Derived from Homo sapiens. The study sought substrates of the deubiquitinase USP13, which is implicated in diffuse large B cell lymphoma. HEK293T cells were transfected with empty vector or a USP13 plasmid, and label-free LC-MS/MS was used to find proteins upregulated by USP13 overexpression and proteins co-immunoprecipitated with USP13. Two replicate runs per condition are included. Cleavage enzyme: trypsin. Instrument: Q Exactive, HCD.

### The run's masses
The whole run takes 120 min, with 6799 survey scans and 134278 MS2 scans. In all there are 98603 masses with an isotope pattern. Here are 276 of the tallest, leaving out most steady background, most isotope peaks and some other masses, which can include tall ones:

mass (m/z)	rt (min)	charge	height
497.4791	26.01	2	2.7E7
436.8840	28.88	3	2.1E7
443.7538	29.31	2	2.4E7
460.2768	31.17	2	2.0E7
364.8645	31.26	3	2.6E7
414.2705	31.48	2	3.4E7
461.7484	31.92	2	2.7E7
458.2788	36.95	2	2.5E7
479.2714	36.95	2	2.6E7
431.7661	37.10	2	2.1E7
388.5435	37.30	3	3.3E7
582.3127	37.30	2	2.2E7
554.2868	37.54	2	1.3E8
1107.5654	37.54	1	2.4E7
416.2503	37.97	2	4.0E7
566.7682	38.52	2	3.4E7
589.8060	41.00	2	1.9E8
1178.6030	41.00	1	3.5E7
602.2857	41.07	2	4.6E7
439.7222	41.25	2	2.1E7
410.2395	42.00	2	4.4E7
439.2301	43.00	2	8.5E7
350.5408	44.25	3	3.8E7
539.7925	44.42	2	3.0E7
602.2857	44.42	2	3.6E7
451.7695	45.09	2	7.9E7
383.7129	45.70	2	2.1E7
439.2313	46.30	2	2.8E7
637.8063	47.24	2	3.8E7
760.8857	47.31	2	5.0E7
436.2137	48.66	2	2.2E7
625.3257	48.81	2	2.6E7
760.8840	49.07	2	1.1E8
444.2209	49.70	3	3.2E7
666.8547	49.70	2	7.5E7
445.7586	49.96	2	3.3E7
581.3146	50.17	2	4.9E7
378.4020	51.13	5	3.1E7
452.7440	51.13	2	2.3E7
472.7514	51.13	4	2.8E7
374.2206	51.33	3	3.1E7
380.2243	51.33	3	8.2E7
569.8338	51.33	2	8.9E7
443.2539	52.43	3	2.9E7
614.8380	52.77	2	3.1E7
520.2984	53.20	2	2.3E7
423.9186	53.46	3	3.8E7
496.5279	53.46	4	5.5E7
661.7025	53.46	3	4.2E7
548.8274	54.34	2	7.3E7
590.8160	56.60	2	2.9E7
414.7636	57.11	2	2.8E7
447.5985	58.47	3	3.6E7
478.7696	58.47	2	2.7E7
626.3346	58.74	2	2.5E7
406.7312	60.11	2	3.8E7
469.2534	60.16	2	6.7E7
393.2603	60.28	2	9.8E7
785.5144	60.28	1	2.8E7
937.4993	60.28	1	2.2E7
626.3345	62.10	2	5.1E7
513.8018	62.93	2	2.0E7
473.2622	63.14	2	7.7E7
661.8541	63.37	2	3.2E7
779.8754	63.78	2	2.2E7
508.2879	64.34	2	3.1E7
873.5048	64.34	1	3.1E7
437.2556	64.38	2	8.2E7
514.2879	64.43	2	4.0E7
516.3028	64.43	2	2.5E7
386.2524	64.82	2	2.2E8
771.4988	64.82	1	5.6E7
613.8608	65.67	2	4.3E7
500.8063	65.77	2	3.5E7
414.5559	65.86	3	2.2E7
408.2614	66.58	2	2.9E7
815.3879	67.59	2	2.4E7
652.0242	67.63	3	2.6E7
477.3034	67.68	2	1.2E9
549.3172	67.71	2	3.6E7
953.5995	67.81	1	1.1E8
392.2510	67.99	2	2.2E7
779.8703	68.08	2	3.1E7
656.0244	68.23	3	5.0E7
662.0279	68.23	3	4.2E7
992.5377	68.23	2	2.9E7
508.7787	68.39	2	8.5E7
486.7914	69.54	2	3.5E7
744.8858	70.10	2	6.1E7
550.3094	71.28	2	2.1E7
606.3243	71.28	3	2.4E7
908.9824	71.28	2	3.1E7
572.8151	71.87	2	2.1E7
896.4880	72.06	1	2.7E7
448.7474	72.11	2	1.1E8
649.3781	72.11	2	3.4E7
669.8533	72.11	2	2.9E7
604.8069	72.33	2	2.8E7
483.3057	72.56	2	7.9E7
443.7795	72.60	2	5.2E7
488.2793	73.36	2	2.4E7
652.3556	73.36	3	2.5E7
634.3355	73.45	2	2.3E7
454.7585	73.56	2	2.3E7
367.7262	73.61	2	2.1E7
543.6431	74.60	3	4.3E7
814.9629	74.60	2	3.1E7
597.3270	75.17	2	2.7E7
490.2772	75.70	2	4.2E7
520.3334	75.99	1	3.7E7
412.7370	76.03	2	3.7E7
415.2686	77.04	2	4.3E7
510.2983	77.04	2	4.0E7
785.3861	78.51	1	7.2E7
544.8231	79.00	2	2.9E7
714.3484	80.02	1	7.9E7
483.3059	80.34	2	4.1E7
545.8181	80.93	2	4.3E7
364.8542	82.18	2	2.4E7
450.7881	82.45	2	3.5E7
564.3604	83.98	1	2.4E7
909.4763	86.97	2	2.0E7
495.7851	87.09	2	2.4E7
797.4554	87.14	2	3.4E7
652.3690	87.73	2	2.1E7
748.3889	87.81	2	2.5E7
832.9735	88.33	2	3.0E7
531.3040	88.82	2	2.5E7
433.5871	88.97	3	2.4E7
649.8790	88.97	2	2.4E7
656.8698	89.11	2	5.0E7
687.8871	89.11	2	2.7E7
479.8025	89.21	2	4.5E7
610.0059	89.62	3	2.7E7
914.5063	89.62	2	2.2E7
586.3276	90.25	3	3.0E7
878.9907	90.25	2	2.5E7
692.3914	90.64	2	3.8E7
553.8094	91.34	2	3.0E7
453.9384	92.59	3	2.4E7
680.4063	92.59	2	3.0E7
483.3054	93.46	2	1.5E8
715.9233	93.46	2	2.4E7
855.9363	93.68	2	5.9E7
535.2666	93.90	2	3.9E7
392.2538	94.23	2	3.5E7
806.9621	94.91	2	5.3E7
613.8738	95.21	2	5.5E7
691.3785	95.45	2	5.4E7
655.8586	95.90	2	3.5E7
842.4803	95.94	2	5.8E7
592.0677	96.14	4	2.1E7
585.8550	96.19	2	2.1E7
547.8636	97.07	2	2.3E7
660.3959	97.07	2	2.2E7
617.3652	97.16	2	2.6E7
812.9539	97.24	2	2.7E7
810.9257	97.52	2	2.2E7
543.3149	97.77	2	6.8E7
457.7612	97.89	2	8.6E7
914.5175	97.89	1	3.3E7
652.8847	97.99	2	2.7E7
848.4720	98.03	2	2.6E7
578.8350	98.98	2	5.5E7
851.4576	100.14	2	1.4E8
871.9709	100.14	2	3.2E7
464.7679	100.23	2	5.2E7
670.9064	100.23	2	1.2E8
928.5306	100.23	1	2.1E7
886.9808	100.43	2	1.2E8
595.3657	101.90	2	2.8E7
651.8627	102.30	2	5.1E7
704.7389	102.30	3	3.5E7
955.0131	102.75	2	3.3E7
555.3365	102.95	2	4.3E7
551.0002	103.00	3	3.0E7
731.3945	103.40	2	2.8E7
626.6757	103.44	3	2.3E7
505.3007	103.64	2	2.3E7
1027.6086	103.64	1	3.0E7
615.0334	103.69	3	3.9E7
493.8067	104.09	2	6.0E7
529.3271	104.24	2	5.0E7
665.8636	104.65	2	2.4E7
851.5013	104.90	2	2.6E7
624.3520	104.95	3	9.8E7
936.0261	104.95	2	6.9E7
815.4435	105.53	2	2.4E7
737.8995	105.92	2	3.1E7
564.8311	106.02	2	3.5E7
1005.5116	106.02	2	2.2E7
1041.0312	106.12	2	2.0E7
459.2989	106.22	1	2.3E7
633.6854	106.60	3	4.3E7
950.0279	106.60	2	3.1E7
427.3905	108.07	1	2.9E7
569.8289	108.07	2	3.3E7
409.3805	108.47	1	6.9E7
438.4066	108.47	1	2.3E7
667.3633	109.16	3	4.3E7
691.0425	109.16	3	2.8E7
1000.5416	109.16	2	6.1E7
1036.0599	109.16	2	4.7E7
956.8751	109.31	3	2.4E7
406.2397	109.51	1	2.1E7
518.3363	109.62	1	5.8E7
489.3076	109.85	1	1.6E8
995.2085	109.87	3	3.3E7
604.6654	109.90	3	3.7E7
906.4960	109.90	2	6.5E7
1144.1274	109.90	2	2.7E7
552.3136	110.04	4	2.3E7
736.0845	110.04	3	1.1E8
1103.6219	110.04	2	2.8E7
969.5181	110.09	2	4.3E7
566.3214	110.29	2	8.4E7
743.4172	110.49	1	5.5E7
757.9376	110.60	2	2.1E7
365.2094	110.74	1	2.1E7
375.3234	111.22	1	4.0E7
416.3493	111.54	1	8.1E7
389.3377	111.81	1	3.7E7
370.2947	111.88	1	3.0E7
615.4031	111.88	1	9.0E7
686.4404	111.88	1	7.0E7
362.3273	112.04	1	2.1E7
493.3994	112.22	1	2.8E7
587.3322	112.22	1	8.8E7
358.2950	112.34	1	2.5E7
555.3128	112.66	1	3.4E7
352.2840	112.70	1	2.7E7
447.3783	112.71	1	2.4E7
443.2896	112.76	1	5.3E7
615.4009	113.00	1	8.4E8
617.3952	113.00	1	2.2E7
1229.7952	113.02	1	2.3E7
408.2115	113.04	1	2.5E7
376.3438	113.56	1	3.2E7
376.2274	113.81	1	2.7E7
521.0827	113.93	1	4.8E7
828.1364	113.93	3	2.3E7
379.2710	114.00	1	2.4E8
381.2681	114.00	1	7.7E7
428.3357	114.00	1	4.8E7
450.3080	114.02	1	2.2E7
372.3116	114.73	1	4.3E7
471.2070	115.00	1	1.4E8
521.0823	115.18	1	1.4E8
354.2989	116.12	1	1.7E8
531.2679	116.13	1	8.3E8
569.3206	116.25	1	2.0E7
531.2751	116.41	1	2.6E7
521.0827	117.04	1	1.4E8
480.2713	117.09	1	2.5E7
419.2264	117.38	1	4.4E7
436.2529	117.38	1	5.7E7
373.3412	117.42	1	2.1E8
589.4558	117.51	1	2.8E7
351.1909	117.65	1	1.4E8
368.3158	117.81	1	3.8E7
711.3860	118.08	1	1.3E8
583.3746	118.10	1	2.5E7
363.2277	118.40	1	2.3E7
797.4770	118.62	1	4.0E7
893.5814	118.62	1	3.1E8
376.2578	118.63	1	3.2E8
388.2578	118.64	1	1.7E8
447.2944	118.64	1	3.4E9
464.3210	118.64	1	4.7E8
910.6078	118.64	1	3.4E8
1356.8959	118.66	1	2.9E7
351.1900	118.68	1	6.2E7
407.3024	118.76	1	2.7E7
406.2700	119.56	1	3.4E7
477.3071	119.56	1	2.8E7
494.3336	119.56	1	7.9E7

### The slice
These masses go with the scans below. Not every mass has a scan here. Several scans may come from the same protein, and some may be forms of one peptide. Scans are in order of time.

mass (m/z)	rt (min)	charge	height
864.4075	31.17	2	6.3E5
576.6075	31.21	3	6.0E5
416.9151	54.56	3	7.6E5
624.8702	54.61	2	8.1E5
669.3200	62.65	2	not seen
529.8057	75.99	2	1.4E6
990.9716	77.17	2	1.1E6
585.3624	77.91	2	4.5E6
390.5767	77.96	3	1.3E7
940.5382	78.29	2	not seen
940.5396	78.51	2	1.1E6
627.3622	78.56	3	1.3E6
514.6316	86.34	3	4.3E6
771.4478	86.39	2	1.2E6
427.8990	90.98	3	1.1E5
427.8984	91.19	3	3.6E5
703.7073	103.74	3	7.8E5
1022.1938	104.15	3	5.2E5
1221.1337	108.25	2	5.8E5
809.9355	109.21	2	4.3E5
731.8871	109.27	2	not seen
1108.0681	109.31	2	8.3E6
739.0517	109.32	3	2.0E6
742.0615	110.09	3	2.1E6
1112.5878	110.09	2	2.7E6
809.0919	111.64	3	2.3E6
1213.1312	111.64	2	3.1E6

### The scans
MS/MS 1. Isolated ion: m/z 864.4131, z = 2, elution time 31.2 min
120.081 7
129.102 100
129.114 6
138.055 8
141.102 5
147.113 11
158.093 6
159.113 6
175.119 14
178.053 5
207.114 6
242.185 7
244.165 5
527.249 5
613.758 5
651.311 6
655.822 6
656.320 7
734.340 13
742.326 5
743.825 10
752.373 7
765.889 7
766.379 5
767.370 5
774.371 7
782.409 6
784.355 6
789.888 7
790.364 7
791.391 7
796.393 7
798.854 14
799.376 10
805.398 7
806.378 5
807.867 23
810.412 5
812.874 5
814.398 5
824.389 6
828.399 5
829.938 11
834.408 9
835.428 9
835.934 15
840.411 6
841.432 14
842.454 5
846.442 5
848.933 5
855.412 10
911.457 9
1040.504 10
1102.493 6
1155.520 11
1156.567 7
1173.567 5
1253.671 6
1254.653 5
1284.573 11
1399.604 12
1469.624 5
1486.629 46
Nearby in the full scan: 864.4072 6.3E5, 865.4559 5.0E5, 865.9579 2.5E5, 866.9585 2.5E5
What each peak is: 129.114 = immonium R, 242.185 = b(2), 527.249 = y(4), 734.340 = b(12)²⁺, 743.825 = y(12)²⁺, 782.409 = y(6), 798.854 = b(13)²⁺, 807.867 = y(13)²⁺, 855.412 = p-H2O²⁺, 911.457 = y(7), 1040.504 = y(8), 1102.493 = b(9), 1155.520 = y(9), 1284.573 = y(10), 1399.604 = y(11), 1469.624 = y(12)-NH3, 1486.629 = y(12)
Peptide candidates:
  LKSDEDEERVHEEL | 0.99

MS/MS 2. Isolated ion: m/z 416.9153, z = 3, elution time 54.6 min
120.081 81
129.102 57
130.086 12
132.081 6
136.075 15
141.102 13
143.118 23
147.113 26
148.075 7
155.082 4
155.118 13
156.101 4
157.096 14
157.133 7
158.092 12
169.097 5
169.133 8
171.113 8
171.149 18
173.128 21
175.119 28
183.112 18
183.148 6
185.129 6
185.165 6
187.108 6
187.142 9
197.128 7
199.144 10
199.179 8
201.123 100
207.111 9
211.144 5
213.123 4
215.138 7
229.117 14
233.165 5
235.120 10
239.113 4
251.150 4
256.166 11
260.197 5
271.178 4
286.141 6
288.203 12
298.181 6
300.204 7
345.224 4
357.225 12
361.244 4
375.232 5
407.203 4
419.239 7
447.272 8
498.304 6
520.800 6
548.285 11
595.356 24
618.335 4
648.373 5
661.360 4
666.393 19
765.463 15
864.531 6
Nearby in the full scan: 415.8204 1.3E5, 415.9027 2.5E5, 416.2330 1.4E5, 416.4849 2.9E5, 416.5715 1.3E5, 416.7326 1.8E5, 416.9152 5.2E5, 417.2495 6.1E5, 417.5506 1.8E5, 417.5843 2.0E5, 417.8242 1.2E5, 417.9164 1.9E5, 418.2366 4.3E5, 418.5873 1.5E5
What each peak is: 129.102 = y(1)-H2O, 130.086 = y(1)-NH3, 147.113 = y(1), 201.123 = a(2), 229.117 = b(2), 256.166 = internal GVV, 260.197 = y(2), 286.141 = b(3), 298.181 = y(5)²⁺, 361.244 = y(3), 407.203 = internal APHT, 498.304 = y(4), 595.356 = y(5), 666.393 = y(6), 765.463 = y(7), 864.531 = y(8)
Peptide candidates:
  N[+0.9840]LGVVVAPHTLK | 0.98

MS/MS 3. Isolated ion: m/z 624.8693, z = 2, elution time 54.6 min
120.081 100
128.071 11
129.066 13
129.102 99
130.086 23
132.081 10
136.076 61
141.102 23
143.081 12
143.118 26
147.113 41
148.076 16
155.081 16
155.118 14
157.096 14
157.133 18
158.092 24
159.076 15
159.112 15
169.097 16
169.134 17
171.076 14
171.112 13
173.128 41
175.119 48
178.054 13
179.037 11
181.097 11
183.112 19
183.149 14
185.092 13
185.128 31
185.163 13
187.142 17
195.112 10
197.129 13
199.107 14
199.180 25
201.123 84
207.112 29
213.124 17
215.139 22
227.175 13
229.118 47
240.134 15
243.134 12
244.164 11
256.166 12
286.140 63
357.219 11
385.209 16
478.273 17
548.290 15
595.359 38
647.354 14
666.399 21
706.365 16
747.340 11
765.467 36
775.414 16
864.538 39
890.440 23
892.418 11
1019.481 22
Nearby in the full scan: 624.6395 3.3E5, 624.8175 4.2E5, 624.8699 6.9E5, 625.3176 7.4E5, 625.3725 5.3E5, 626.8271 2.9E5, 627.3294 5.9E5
Same neutral mass as scan 2, in a different charge state and at about the same time. Shared peaks include that scan's b(2), b(3), y(1), y(5), y(6), y(7) and y(8).
What each peak is: 129.102 = y(1)-H2O, 130.086 = y(1)-NH3, 147.113 = y(1), 201.123 = a(2), 229.118 = b(2), 256.166 = internal GVV, 286.140 = b(3), 385.209 = b(4), 595.359 = y(5), 666.399 = y(6), 765.467 = y(7), 864.538 = y(8)
Peptide candidates:
  N[+0.9840]LGVVVAPHTLK | 0.98

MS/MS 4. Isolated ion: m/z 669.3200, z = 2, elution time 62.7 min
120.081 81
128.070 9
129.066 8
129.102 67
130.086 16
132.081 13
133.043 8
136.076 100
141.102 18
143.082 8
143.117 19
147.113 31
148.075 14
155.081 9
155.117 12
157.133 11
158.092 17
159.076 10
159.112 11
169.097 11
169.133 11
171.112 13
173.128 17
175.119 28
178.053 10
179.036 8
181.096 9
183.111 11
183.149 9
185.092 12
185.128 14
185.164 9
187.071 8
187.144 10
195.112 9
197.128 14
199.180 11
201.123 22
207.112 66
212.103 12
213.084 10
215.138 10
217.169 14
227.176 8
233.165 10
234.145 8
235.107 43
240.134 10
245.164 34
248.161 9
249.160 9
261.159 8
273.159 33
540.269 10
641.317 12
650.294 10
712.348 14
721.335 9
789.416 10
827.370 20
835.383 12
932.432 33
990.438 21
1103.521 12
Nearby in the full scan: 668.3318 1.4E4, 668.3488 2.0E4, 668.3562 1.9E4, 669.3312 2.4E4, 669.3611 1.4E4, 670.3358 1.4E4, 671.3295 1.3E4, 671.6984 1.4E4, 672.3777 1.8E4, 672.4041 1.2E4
What each peak is: 129.102 = y(1)-H2O, 130.086 = y(1)-NH3, 136.076 = immonium Y, 147.113 = y(1), 207.112 = a(2), 235.107 = b(2), 248.161 = y(2), 540.269 = y(4), 641.317 = y(5), 712.348 = y(6), 827.370 = y(7), 990.438 = y(8), 1103.521 = y(9)
Peptide candidates:
  YALYDATYETK | 0.99

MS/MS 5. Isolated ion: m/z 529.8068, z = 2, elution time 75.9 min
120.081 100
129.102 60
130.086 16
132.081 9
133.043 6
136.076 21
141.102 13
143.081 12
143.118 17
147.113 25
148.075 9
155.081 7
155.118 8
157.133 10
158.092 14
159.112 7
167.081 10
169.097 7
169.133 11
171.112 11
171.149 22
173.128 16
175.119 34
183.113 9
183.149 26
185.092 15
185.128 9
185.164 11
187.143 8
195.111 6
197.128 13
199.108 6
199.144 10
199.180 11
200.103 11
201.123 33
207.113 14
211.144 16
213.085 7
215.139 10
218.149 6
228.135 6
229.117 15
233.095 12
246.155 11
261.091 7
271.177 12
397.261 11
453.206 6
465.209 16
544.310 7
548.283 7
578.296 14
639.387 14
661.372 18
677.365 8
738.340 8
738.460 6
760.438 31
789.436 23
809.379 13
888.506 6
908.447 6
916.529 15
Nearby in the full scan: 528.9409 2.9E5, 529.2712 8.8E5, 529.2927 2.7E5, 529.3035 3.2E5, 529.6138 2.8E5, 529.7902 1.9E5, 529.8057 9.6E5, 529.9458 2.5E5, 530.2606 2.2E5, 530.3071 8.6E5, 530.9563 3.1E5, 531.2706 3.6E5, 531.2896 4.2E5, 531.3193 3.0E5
What each peak is: 143.081 = b(2), 158.092 = y(1)-NH3, 175.119 = y(1), 200.103 = b(3), 271.177 = y(2)-NH3, 548.283 = y(4), 661.372 = y(5), 760.438 = y(6), 916.529 = y(8)
Peptide candidates:
  AAGVVLEMIR | 0.99

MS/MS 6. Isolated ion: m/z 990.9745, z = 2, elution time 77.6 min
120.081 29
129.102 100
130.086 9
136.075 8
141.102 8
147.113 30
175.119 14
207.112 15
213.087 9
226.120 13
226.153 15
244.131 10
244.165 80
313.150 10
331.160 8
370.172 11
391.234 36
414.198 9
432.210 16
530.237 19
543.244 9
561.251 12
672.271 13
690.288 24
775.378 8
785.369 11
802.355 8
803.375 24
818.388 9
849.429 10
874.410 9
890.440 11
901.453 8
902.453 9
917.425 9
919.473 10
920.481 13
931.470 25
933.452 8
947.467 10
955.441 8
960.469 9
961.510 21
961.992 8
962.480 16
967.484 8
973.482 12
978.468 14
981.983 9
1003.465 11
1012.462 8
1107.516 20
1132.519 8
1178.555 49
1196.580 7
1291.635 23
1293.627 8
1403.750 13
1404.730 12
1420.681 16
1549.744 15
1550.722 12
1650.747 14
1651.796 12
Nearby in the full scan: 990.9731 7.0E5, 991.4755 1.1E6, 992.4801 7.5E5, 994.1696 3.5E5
What each peak is: 120.081 = immonium F, 129.102 = y(1)-H2O, 130.086 = y(1)-NH3, 147.113 = y(1), 226.153 = y(2)-H2O, 244.165 = y(2), 313.150 = b(3)-H2O, 331.160 = b(3), 391.234 = y(3), 414.198 = b(4)-H2O, 432.210 = b(4), 543.244 = b(5)-H2O, 561.251 = b(5), 672.271 = b(6)-H2O, 690.288 = b(6), 775.378 = y(13)²⁺, 785.369 = b(7)-H2O, 803.375 = b(7), 849.429 = y(7), 874.410 = b(8), 947.467 = y(16)²⁺, 960.469 = y(8)-H2O, 978.468 = y(8), 1003.465 = b(9), 1107.516 = y(9), 1132.519 = b(10), 1178.555 = y(10), 1291.635 = y(11), 1420.681 = y(12), 1549.744 = y(13), 1650.747 = y(14)
Peptide candidates:
  SDKTEEIAEEEETVFPK | 0.99

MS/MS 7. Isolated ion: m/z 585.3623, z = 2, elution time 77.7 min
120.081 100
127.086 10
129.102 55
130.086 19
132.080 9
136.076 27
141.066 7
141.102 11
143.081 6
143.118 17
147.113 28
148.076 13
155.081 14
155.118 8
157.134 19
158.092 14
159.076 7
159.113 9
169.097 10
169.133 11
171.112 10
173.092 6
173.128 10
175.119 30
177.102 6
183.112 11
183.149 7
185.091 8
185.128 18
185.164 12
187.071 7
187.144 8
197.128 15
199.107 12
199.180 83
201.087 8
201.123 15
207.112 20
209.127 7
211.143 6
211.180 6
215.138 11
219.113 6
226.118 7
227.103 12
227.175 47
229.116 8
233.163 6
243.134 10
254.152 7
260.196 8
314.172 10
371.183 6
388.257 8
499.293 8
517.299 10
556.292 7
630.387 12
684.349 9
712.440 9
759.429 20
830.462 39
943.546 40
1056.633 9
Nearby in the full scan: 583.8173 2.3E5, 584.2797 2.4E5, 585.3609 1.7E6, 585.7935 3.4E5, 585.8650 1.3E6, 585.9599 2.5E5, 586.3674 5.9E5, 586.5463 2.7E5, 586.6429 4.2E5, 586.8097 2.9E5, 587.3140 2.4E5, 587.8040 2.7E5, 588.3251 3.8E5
What each peak is: 129.102 = y(1)-H2O, 130.086 = y(1)-NH3, 147.113 = y(1), 199.180 = a(2), 227.175 = b(2), 260.196 = y(2), 314.172 = internal LAE, 388.257 = y(3), 499.293 = y(4)-H2O, 517.299 = y(4), 630.387 = y(5), 759.429 = y(6), 830.462 = y(7), 943.546 = y(8), 1056.633 = y(9)
Peptide candidates:
  ILLAELEQLK | 0.99

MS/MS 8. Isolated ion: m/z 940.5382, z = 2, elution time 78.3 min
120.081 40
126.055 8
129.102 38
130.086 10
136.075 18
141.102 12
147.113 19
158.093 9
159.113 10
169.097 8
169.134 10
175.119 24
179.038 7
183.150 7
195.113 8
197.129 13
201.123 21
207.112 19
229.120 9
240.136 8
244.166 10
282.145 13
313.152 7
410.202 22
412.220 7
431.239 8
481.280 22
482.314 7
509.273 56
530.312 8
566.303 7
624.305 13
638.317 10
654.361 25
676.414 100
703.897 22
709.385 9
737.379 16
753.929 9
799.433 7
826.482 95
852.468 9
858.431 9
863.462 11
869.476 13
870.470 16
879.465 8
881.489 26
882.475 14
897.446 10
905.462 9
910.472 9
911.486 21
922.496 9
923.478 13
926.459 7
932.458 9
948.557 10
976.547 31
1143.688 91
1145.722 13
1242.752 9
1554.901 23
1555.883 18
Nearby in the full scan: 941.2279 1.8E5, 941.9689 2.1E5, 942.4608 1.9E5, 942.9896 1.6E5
What each peak is: 129.102 = y(1)-H2O, 130.086 = y(1)-NH3, 147.113 = y(1), 201.123 = a(2), 229.120 = b(2), 282.145 = internal PPS, 313.152 = internal PSGA, 410.202 = internal PPSGA, 412.220 = internal PSGAV, 431.239 = internal PPHV, 482.314 = y(4), 509.273 = internal PPSGAV, 530.312 = internal PPHVV, 638.317 = b(7), 676.414 = y(6), 709.385 = a(8), 737.379 = b(8), 826.482 = y(17)²⁺, 1143.688 = y(11), 1242.752 = y(12), 1554.901 = y(16)
Peptide candidates:
  N[+0.9840]LPPSGAVPVTGIPPHVVK | 0.85
  anything else | 0.15

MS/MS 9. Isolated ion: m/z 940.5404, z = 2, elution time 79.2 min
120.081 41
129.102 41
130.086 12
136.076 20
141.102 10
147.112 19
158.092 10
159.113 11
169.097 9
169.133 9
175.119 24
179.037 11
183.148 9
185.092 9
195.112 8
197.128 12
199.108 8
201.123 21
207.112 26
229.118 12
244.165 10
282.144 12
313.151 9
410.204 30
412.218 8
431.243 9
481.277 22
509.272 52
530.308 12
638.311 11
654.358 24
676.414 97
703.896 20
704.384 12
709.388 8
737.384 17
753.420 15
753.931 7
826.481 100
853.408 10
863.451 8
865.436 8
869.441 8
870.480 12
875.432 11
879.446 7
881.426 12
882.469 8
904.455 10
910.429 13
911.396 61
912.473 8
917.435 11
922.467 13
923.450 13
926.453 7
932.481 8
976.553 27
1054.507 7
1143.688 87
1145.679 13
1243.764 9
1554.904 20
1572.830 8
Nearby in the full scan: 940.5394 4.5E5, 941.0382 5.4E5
Same precursor as scan 8. The peaks in common include that scan's b(2), b(7), b(8), y(1), y(6), y(11), y(16) and y(17)²⁺.
What each peak is: 129.102 = y(1)-H2O, 130.086 = y(1)-NH3, 147.112 = y(1), 201.123 = a(2), 229.118 = b(2), 282.144 = internal PPS, 313.151 = internal PSGA, 410.204 = internal PPSGA, 412.218 = internal PSGAV, 431.243 = internal PPHV, 509.272 = internal PPSGAV, 530.308 = internal PPHVV, 638.311 = b(7), 676.414 = y(6), 709.388 = a(8), 737.384 = b(8), 826.481 = y(17)²⁺, 1143.688 = y(11), 1554.904 = y(16)
Peptide candidates:
  N[+0.9840]LPPSGAVPVTGIPPHVVK | 0.85
  anything else | 0.15

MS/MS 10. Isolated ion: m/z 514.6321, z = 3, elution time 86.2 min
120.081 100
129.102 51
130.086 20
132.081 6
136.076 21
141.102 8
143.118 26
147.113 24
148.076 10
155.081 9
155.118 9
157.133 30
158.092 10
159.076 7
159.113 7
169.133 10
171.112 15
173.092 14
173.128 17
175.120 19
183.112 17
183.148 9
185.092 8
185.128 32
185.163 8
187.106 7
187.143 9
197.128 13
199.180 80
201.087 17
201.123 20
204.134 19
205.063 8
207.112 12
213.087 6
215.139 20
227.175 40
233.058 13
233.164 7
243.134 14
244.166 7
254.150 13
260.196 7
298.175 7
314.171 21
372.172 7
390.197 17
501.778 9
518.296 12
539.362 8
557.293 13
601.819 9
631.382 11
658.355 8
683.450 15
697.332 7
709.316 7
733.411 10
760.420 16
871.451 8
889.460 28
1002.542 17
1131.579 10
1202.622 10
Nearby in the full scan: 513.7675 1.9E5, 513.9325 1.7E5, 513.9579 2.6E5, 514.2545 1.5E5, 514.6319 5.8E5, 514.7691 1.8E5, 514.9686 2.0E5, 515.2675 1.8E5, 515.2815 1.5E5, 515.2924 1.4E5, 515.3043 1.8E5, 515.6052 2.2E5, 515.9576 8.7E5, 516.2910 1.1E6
Relative to scan 7, the neutral mass is about 372.16 Da heavier. Shared peaks include scan 7's b(2) and y(1). Moved by the same mass: scan 7's y(3) to 760.420 (y(7) here), y(4) to 889.460 (y(8) here), y(5) to 1002.542 (y(9) here), y(6) to 1131.579 (y(10) here), y(7) to 1202.622 (y(11) here).
What each peak is: 129.102 = y(1)-H2O, 130.086 = y(1)-NH3, 147.113 = y(1), 187.106 = y(2)-NH3, 199.180 = a(2), 204.134 = y(2), 227.175 = b(2), 314.171 = internal LAE, 390.197 = y(4), 501.778 = y(9)²⁺, 518.296 = y(5), 557.293 = y(10)-H2O²⁺, 601.819 = y(11)²⁺, 631.382 = y(6), 658.355 = y(12)²⁺, 760.420 = y(7), 871.451 = y(8)-H2O, 889.460 = y(8), 1002.542 = y(9), 1131.579 = y(10), 1202.622 = y(11)
Peptide candidates:
  ILLAELEQ[+0.9840]LKGQ[+0.9840]GK | 0.99

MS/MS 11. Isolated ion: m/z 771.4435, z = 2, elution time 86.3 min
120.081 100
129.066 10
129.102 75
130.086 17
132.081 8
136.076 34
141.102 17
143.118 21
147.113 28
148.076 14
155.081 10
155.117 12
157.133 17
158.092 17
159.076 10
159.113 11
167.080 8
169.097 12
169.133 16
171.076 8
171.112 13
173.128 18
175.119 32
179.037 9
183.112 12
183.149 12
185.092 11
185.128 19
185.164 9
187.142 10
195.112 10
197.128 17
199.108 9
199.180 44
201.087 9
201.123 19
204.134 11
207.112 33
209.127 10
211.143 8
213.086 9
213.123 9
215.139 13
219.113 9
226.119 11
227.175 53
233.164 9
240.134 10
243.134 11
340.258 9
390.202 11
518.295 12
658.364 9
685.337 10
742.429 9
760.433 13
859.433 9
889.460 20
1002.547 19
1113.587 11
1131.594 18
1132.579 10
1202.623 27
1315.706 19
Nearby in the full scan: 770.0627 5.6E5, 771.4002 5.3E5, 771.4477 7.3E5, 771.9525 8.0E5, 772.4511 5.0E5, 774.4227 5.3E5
Same neutral mass as scan 10, at another charge and at about the same time. Shared peaks include scan 10's y(4), y(5), y(7), y(8), y(9), y(10), y(11) and y(12)²⁺.
What each peak is: 129.102 = y(1)-H2O, 130.086 = y(1)-NH3, 147.113 = y(1), 199.180 = a(2), 204.134 = y(2), 227.175 = b(2), 340.258 = b(3), 390.202 = y(4), 518.295 = y(5), 658.364 = y(12)²⁺, 760.433 = y(7), 889.460 = y(8), 1002.547 = y(9), 1113.587 = y(10)-H2O, 1131.594 = y(10), 1202.623 = y(11), 1315.706 = y(12)
Peptide candidates:
  ILLAELEQ[+0.9840]LKGQ[+0.9840]GK | 0.98

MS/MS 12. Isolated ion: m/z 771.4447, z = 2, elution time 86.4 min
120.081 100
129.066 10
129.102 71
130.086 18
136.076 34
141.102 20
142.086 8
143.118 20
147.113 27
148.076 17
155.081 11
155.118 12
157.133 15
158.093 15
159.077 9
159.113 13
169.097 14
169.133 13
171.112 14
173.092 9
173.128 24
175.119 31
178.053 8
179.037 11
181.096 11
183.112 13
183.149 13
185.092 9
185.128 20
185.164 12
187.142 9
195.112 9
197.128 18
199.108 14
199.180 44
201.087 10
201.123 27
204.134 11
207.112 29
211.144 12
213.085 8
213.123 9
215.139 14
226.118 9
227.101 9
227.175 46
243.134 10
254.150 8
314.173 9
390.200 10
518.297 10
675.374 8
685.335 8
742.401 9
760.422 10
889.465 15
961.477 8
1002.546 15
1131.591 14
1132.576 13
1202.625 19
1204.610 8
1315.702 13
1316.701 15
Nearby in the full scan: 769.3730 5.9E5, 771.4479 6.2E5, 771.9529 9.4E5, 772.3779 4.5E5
Same neutral mass as scan 10, in a different charge state and at about the same time. Shared peaks include that scan's y(2), y(4), y(5), y(7), y(8), y(9), y(10) and y(11).
What each peak is: 129.102 = y(1)-H2O, 130.086 = y(1)-NH3, 147.113 = y(1), 199.180 = a(2), 204.134 = y(2), 227.175 = b(2), 314.173 = internal LAE, 390.200 = y(4), 518.297 = y(5), 760.422 = y(7), 889.465 = y(8), 1002.546 = y(9), 1131.591 = y(10), 1202.625 = y(11), 1315.702 = y(12), 1316.701 = y(12) M+1
Peptide candidates:
  ILLAELEQ[+0.9840]LKGQ[+0.9840]GK | 0.98

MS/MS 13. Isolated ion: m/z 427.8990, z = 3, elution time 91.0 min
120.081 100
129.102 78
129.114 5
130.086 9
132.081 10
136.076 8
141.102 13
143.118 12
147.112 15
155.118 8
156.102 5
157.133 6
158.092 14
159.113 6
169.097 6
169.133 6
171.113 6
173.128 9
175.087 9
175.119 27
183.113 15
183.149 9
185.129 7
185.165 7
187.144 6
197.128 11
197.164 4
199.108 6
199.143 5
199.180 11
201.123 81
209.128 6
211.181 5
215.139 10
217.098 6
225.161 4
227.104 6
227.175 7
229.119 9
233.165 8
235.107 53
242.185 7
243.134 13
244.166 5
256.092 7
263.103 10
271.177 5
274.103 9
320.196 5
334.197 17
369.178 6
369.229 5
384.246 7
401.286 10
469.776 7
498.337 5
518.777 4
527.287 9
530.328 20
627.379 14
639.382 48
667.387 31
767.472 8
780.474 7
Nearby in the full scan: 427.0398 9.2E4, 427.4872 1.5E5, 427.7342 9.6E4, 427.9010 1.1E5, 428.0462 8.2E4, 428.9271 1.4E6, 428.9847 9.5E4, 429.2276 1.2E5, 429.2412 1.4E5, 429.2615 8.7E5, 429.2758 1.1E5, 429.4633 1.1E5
What each peak is: 129.114 = immonium R, 158.092 = y(1)-NH3, 175.119 = y(1), 201.123 = a(2), 229.119 = b(2), 256.092 = internal N[+0.9840]GT-H2O, 271.177 = y(2)-NH3, 274.103 = internal N[+0.9840]GT, 334.197 = y(5)²⁺, 401.286 = y(3), 469.776 = y(8)²⁺, 518.777 = y(9)-NH3²⁺, 527.287 = y(9)²⁺, 530.328 = y(4), 667.387 = y(5), 780.474 = y(6)
Peptide candidates:
  N[+0.9840]LN[+0.9840]GTLHELLR | 0.95

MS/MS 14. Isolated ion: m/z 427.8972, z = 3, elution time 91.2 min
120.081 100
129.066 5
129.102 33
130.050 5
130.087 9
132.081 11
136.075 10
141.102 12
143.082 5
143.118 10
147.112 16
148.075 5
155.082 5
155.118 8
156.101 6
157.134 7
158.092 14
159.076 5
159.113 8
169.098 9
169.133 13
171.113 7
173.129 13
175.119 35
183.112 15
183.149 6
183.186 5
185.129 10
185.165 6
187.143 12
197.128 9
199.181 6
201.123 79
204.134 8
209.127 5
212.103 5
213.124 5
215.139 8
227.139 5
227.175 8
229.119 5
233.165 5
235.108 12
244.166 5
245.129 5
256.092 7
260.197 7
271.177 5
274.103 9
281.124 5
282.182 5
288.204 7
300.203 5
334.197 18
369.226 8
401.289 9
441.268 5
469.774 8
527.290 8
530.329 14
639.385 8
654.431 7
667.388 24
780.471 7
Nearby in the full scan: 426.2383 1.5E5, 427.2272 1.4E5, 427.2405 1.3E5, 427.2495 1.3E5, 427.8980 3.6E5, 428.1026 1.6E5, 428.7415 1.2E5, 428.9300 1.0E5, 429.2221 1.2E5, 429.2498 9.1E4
Same precursor as scan 13 and at about the same time. Recurring here: that scan's y(1), y(3), y(4), y(5), y(5)²⁺, y(6), y(8)²⁺ and y(9)²⁺.
What each peak is: 158.092 = y(1)-NH3, 175.119 = y(1), 201.123 = a(2), 229.119 = b(2), 256.092 = internal N[+0.9840]GT-H2O, 271.177 = y(2)-NH3, 274.103 = internal N[+0.9840]GT, 288.204 = y(2), 334.197 = y(5)²⁺, 401.289 = y(3), 441.268 = y(7)²⁺, 469.774 = y(8)²⁺, 527.290 = y(9)²⁺, 530.329 = y(4), 667.388 = y(5), 780.471 = y(6)
Peptide candidates:
  N[+0.9840]LN[+0.9840]GTLHELLR | 0.95

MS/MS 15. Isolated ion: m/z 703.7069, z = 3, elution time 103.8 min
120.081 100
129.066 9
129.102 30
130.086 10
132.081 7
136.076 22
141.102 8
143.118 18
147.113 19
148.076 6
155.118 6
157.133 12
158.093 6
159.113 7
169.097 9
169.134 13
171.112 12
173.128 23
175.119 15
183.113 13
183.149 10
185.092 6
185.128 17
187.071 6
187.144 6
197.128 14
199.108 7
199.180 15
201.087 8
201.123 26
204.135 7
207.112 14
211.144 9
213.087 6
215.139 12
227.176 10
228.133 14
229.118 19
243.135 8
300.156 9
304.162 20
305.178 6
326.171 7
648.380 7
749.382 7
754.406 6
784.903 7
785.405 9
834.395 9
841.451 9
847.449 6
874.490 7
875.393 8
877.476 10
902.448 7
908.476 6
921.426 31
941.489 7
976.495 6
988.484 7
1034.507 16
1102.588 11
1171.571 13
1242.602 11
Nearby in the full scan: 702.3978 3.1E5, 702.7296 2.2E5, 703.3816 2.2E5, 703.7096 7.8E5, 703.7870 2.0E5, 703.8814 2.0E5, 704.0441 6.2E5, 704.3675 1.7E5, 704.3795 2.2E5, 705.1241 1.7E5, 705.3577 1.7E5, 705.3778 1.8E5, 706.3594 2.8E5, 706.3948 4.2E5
What each peak is: 129.066 = b(2), 158.093 = y(1)-NH3, 175.119 = y(1), 228.133 = b(3), 300.156 = internal AVE, 304.162 = y(2), 749.382 = y(15)²⁺, 754.406 = b(9), 784.903 = y(16)²⁺, 785.405 = y(16)²⁺ M+1, 834.395 = y(8), 841.451 = y(17)²⁺, 921.426 = y(9), 941.489 = y(19)²⁺, 1034.507 = y(10), 1171.571 = y(11), 1242.602 = y(12)
Peptide candidates:
  GAVEALAAALAHISGATSVDQ[+0.9840]R | 0.99

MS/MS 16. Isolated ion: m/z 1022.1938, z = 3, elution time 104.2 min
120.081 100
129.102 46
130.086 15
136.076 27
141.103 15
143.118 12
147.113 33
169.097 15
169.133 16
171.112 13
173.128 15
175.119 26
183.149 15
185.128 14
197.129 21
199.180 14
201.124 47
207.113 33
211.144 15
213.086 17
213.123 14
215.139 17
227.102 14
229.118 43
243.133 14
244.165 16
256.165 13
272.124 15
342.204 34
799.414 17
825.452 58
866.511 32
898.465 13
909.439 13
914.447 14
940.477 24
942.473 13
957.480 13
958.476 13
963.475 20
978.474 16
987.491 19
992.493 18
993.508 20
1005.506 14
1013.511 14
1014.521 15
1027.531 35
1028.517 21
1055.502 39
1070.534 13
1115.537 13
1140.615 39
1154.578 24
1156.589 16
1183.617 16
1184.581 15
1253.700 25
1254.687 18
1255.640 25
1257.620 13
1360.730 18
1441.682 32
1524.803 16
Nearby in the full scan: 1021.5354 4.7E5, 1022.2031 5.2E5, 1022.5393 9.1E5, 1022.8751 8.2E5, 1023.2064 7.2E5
What each peak is: 120.081 = immonium F, 129.102 = y(1)-H2O, 130.086 = y(1)-NH3, 136.076 = immonium Y, 147.113 = y(1), 197.129 = y(3)²⁺, 201.124 = a(2), 213.086 = internal DP, 215.139 = internal LE-CO, 229.118 = b(2), 243.133 = internal LE, 272.124 = internal VGD, 342.204 = b(3), 825.452 = y(7), 940.477 = y(8), 1027.531 = b(9), 1055.502 = y(9), 1140.615 = b(10), 1154.578 = y(10), 1253.700 = b(11), 1441.682 = y(13), 1524.803 = b(14)
Peptide candidates:
  N[+0.9840]IILEEGKEILVGDVGQ[+0.9840]TVDDPYATFVK | 0.85
  N[+0.9840]IILEEGKEILVGDVGQTVDDPYATFVK with an M+1 precursor | 0.15
The extra dalton could be deamidation or an isotope peak.

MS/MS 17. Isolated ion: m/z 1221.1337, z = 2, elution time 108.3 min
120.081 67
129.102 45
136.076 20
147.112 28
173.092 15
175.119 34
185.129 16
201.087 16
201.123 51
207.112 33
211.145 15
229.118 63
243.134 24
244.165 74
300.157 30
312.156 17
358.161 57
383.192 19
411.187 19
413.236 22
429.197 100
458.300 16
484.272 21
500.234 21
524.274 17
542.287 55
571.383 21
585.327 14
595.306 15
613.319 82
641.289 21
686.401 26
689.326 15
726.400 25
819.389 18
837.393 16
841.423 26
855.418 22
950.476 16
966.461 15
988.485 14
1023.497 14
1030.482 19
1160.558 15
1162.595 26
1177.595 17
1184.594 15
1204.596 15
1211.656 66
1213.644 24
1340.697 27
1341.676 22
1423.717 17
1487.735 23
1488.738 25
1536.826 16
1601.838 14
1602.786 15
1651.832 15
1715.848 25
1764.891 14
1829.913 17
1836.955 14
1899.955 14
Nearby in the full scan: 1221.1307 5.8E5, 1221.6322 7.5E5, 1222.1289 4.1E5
What each peak is: 129.102 = y(1)-H2O, 147.112 = y(1), 173.092 = internal EA-CO, 185.129 = internal AL, 201.087 = internal EA, 201.123 = a(2), 211.145 = internal LP, 229.118 = b(2), 243.134 = internal LE, 244.165 = y(2), 300.157 = internal ALD, 358.161 = b(3), 411.187 = b(4)-H2O, 413.236 = internal LALD, 429.197 = b(4), 458.300 = y(4), 524.274 = b(5)-H2O, 542.287 = b(5), 571.383 = y(5), 585.327 = a(6), 595.306 = b(6)-H2O, 613.319 = b(6), 686.401 = y(6), 726.400 = b(7), 841.423 = b(8), 950.476 = y(17)²⁺, 1211.656 = y(11), 1340.697 = y(12), 1487.735 = y(13), 1488.738 = y(13) M+1, 1651.832 = y(15)-CH4SO, 1715.848 = y(15), 1899.955 = y(17)
Peptide candidates:
  N[+0.9840]LEALALDLM[+15.9949]EPEQ[+0.9840]AVDLTLPK | 0.98

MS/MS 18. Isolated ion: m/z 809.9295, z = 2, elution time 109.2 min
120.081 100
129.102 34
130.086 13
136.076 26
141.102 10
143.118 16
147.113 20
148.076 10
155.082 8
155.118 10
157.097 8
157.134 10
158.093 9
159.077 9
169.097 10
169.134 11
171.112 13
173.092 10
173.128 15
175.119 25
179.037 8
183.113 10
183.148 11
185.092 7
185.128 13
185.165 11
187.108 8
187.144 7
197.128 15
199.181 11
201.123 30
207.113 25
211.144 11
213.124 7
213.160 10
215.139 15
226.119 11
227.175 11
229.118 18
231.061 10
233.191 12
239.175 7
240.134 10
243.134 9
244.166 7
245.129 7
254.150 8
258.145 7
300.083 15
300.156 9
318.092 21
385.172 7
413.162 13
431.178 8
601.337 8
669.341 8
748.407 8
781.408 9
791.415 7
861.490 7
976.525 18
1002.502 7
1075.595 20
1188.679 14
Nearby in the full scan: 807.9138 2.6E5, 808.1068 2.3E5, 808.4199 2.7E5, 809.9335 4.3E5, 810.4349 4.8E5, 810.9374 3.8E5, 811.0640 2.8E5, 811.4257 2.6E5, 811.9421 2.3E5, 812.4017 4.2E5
What each peak is: 120.081 = immonium F, 129.102 = y(1)-H2O, 130.086 = y(1)-NH3, 147.113 = y(1), 231.061 = b(2), 300.083 = b(3)-H2O, 318.092 = b(3), 413.162 = b(4)-H2O, 431.178 = b(4), 601.337 = y(5), 748.407 = y(6), 861.490 = y(7), 976.525 = y(8), 1075.595 = y(9), 1188.679 = y(10)
Peptide candidates:
  N[+0.9840]DSIIVDIFHGLFK | 0.98

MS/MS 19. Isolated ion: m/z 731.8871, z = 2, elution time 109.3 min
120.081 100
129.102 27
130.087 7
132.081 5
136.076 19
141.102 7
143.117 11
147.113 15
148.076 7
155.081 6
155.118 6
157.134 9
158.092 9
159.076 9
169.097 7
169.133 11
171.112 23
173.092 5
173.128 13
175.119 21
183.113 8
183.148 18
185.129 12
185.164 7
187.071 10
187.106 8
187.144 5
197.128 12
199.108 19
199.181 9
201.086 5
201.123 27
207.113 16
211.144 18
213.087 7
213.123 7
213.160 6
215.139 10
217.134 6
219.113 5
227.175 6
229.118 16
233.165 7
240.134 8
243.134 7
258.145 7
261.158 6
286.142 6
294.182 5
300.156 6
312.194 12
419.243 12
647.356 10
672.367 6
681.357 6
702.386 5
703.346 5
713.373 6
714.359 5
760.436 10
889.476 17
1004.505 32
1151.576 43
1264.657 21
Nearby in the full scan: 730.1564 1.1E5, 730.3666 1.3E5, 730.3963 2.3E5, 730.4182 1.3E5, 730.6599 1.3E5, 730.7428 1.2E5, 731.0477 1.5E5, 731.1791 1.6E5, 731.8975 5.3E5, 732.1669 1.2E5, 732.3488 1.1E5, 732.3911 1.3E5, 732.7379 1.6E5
What each peak is: 120.081 = immonium F, 158.092 = y(1)-NH3, 171.112 = a(2), 175.119 = y(1), 183.148 = internal PL-CO, 199.108 = b(2), 199.181 = internal II-CO, 201.123 = internal ID-CO, 211.144 = internal PL, 215.139 = internal Q[+0.9840]I-CO, 227.175 = internal II, 229.118 = internal ID, 233.165 = internal LF-CO, 243.134 = internal Q[+0.9840]I, 261.158 = internal LF, 294.182 = b(3)-H2O, 312.194 = b(3), 419.243 = y(3), 647.356 = y(5), 681.357 = y(11)²⁺, 760.436 = y(6), 889.476 = y(7), 1004.505 = y(8), 1151.576 = y(9), 1264.657 = y(10)
Peptide candidates:
  TPLFDQ[+0.9840]IIDMLR | 0.99

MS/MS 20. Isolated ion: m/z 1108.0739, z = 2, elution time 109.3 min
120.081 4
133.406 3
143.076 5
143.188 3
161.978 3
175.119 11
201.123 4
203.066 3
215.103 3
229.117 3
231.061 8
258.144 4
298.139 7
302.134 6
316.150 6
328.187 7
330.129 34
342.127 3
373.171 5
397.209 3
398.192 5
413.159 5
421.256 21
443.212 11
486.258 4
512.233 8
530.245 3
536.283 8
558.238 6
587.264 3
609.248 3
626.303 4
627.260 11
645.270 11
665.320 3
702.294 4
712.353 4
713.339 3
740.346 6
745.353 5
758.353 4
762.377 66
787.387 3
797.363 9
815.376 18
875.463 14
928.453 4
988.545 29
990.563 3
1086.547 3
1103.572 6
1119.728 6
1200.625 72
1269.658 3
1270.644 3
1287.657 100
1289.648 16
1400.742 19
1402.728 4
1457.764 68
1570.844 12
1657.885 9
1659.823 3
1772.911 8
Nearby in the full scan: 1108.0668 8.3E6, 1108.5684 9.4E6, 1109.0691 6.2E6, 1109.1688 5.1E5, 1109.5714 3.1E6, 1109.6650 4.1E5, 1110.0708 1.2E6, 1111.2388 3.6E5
What each peak is: 120.081 = immonium F, 175.119 = y(1), 201.123 = internal SL, 203.066 = a(2), 215.103 = internal DV, 229.117 = internal LD, 231.061 = b(2), 258.144 = internal SLG, 298.139 = internal LDS-H2O, 302.134 = a(3), 316.150 = internal LDS, 328.187 = internal DVL, 330.129 = b(3), 342.127 = internal PED, 373.171 = internal DSLG, 421.256 = y(3), 443.212 = b(4), 530.245 = a(5), 536.283 = y(4), 558.238 = b(5), 627.260 = b(6)-H2O, 645.270 = b(6), 665.320 = y(5), 740.346 = b(7)-H2O, 745.353 = y(6)-NH3, 758.353 = b(7), 762.377 = y(6), 787.387 = a(8), 797.363 = b(8)-H2O, 815.376 = b(8), 875.463 = y(7), 928.453 = b(9), 988.545 = y(8), 1086.547 = y(9)-NH3, 1103.572 = y(9), 1200.625 = y(10), 1269.658 = y(11)-H2O, 1287.657 = y(11), 1400.742 = y(12), 1457.764 = y(13), 1570.844 = y(14), 1657.885 = y(15), 1772.911 = y(16)
Peptide candidates:
  N[+0.9840]DVLDSLGISPDLLPEDFVR | 0.99

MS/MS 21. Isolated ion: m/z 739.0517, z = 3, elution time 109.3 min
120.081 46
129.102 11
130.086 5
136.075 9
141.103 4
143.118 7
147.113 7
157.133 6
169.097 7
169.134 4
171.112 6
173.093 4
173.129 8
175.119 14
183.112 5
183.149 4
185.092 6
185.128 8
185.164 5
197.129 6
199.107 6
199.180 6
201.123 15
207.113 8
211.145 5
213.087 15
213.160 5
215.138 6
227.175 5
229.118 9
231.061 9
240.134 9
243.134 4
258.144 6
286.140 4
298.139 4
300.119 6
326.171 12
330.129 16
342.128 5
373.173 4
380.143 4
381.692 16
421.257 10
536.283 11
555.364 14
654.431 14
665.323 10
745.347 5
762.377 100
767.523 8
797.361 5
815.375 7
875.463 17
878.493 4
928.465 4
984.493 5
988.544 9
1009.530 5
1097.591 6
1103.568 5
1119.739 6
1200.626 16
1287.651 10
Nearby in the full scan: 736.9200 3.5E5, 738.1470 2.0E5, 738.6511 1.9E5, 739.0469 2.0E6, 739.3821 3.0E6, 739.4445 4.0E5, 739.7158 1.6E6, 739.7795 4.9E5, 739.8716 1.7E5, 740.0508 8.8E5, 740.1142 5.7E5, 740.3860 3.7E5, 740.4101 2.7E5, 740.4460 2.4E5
Same neutral mass as scan 20, at another charge and at about the same time. The peaks in common include that scan's y(4), y(5), y(6), y(7), y(8), y(9), y(10) and y(11).
What each peak is: 120.081 = immonium F, 143.118 = internal LG-CO, 171.112 = internal LG, 173.129 = internal SL-CO, 175.119 = y(1), 183.112 = internal SL-H2O, 183.149 = internal LP-CO, 185.092 = internal SP, 185.164 = internal VL-CO, 199.180 = internal LL-CO, 201.123 = internal SL, 211.145 = internal LP, 213.087 = internal PD, 213.160 = internal VL, 227.175 = internal LL, 229.118 = internal LD, 231.061 = b(2), 240.134 = internal SLG-H2O, 258.144 = internal SLG, 300.119 = internal SPD, 326.171 = internal PDL, 330.129 = b(3), 342.128 = internal PED, 373.173 = internal DSLG, 381.692 = y(6)²⁺, 421.257 = y(3), 536.283 = y(4), 665.323 = y(5), 745.347 = y(6)-NH3, 762.377 = y(6), 797.361 = b(8)-H2O, 815.375 = b(8), 875.463 = y(7), 928.465 = b(9), 988.544 = y(8), 1103.568 = y(9), 1200.626 = y(10), 1287.651 = y(11)
Peptide candidates:
  N[+0.9840]DVLDSLGISPDLLPEDFVR | 0.98

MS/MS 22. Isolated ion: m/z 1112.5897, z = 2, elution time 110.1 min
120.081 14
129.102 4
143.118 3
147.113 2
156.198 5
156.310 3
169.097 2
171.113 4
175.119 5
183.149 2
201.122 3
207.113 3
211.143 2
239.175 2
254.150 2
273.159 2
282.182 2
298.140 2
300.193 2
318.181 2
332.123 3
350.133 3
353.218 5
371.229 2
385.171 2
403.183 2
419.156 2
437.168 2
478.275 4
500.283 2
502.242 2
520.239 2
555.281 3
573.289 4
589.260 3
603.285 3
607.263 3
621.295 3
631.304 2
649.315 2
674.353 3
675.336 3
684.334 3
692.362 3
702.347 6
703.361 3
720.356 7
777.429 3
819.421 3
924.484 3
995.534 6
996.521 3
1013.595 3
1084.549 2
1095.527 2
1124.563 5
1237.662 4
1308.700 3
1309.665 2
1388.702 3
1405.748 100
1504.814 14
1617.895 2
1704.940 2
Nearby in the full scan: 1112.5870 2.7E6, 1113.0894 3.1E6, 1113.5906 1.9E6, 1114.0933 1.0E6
What each peak is: 120.081 = immonium F, 143.118 = a(2), 169.097 = internal PA, 171.113 = b(2), 175.119 = y(1), 201.122 = internal SL, 282.182 = internal PAL, 300.193 = internal SLV, 318.181 = b(3), 332.123 = internal FSD-H2O, 350.133 = internal FSD, 403.183 = internal SDSL, 437.168 = internal FSDS, 478.275 = y(4), 520.239 = b(5), 589.260 = b(6)-H2O, 607.263 = b(6), 692.362 = a(7), 702.347 = b(7)-H2O, 720.356 = b(7), 777.429 = y(7), 819.421 = b(8), 924.484 = y(8), 995.534 = y(9), 1124.563 = y(10), 1237.662 = y(11), 1308.700 = y(12), 1388.702 = y(13)-NH3, 1405.748 = y(13), 1504.814 = y(14), 1617.895 = y(15), 1704.940 = y(16)
Peptide candidates:
  AVFSDSLVPALEAFGLEGVFR | 0.99

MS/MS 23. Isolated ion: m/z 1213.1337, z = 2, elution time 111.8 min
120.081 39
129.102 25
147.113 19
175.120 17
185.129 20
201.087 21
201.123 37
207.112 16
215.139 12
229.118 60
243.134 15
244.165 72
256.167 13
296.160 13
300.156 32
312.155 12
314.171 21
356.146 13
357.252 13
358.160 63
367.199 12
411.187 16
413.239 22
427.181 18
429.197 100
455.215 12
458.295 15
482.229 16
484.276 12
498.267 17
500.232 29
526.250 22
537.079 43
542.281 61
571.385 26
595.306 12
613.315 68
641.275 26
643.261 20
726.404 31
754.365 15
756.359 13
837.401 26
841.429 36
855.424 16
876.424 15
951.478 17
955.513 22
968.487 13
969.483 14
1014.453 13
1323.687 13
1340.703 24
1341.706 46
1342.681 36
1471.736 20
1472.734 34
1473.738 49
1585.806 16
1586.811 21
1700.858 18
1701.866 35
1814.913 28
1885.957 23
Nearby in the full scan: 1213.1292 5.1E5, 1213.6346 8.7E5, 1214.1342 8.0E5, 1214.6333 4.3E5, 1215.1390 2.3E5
Compared with scan 17, this peptide measures about 16.00 Da lighter. Recurring here: that scan's b(6), b(7), b(8), y(1), y(2), y(4), y(5) and y(12). Moved by the same mass: that scan's y(13) to 1471.736.
What each peak is: 129.102 = y(1)-H2O, 147.113 = y(1), 185.129 = internal AL, 201.087 = internal EA, 201.123 = a(2), 215.139 = internal LT, 229.118 = b(2), 243.134 = internal LE, 244.165 = y(2), 256.167 = internal ALA, 296.160 = internal LEA-H2O, 300.156 = internal ALD, 314.171 = internal LEA, 356.146 = internal EPE, 357.252 = y(3), 358.160 = b(3), 411.187 = b(4)-H2O, 413.239 = internal LALD, 427.181 = internal PEQ[+0.9840]A, 429.197 = b(4), 458.295 = y(4), 526.250 = internal PEQ[+0.9840]AV, 542.281 = b(5), 571.385 = y(5), 595.306 = b(6)-H2O, 613.315 = b(6), 641.275 = internal PEQ[+0.9840]AVD, 726.404 = b(7), 841.429 = b(8), 1340.703 = y(12), 1471.736 = y(13), 1472.734 = y(13) M+1, 1473.738 = y(13) M+2
Peptide candidates:
  N[+0.9840]LEALALDLMEPEQ[+0.9840]AVDLTLPK | 0.98

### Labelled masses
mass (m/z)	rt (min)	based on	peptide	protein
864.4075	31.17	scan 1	LKSDEDEERVHEEL	FKBP10
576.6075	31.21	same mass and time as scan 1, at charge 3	LKSDEDEERVHEEL	FKBP10
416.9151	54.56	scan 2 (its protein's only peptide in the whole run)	N[+0.9840]LGVVVAPHTLK	MRPL9 (rests on one peptide)
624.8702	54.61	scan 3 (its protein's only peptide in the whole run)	N[+0.9840]LGVVVAPHTLK	MRPL9 (rests on one peptide)
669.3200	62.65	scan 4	YALYDATYETK	CFL1 (or a close relative)
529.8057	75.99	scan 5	AAGVVLEMIR	RUVBL2
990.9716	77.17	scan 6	SDKTEEIAEEEETVFPK	DDX21
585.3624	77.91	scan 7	ILLAELEQLK	VIM
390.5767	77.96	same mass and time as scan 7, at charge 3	ILLAELEQLK	VIM
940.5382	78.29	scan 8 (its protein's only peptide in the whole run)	N[+0.9840]LPPSGAVPVTGIPPHVVK	G3BP1 (rests on one peptide)
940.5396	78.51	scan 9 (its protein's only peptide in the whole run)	N[+0.9840]LPPSGAVPVTGIPPHVVK	G3BP1 (rests on one peptide)
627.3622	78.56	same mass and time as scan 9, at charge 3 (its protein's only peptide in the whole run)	N[+0.9840]LPPSGAVPVTGIPPHVVK	G3BP1 (rests on one peptide)
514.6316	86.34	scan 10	ILLAELEQ[+0.9840]LKGQ[+0.9840]GK	VIM
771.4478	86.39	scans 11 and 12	ILLAELEQ[+0.9840]LKGQ[+0.9840]GK	VIM
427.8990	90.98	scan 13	N[+0.9840]LN[+0.9840]GTLHELLR	ALDH18A1
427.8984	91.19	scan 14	N[+0.9840]LN[+0.9840]GTLHELLR	ALDH18A1
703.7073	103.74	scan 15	GAVEALAAALAHISGATSVDQ[+0.9840]R	DDX21
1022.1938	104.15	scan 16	N[+0.9840]IILEEGKEILVGDVGQ[+0.9840]TVDDPYATFVK	CFL1
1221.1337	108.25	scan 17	N[+0.9840]LEALALDLM[+15.9949]EPEQ[+0.9840]AVDLTLPK	XRCC6
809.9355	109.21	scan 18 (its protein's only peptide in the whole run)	N[+0.9840]DSIIVDIFHGLFK	USP15 (rests on one peptide)
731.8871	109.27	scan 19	TPLFDQ[+0.9840]IIDMLR	ALDH18A1
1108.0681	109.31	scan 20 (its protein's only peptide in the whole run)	N[+0.9840]DVLDSLGISPDLLPEDFVR	SAE1 (rests on one peptide)
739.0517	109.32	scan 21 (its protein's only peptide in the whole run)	N[+0.9840]DVLDSLGISPDLLPEDFVR	SAE1 (rests on one peptide)
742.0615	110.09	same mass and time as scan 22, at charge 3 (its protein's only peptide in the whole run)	AVFSDSLVPALEAFGLEGVFR	PDE12 (rests on one peptide)
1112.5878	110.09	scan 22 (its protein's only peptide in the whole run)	AVFSDSLVPALEAFGLEGVFR	PDE12 (rests on one peptide)
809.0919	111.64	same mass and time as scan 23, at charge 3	N[+0.9840]LEALALDLMEPEQ[+0.9840]AVDLTLPK	XRCC6
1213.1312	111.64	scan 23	N[+0.9840]LEALALDLMEPEQ[+0.9840]AVDLTLPK	XRCC6

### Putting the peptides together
- Scans 4 and 16: 2 peptides of Cofilin-1 (CFL1, P23528). These scans cover residues 46-73 and 82-92 of its 166 residues. 1 of the peptides could also come from a close relative.
- Scans 6 and 15: 2 peptides of Nucleolar RNA helicase 2 (DDX21, Q9NR30). These scans cover residues 38-54 and 606-627 of its 783 residues.
- Scans 7, 10, 11 and 12: 2 peptides of Vimentin (VIM, P08670). These scans cover residues 130-143 of its 466 residues.
- Scans 13, 14 and 19: 2 peptides of Delta-1-pyrroline-5-carboxylate synthase (ALDH18A1, P54886). These scans cover residues 202-212 and 627-638 of its 795 residues.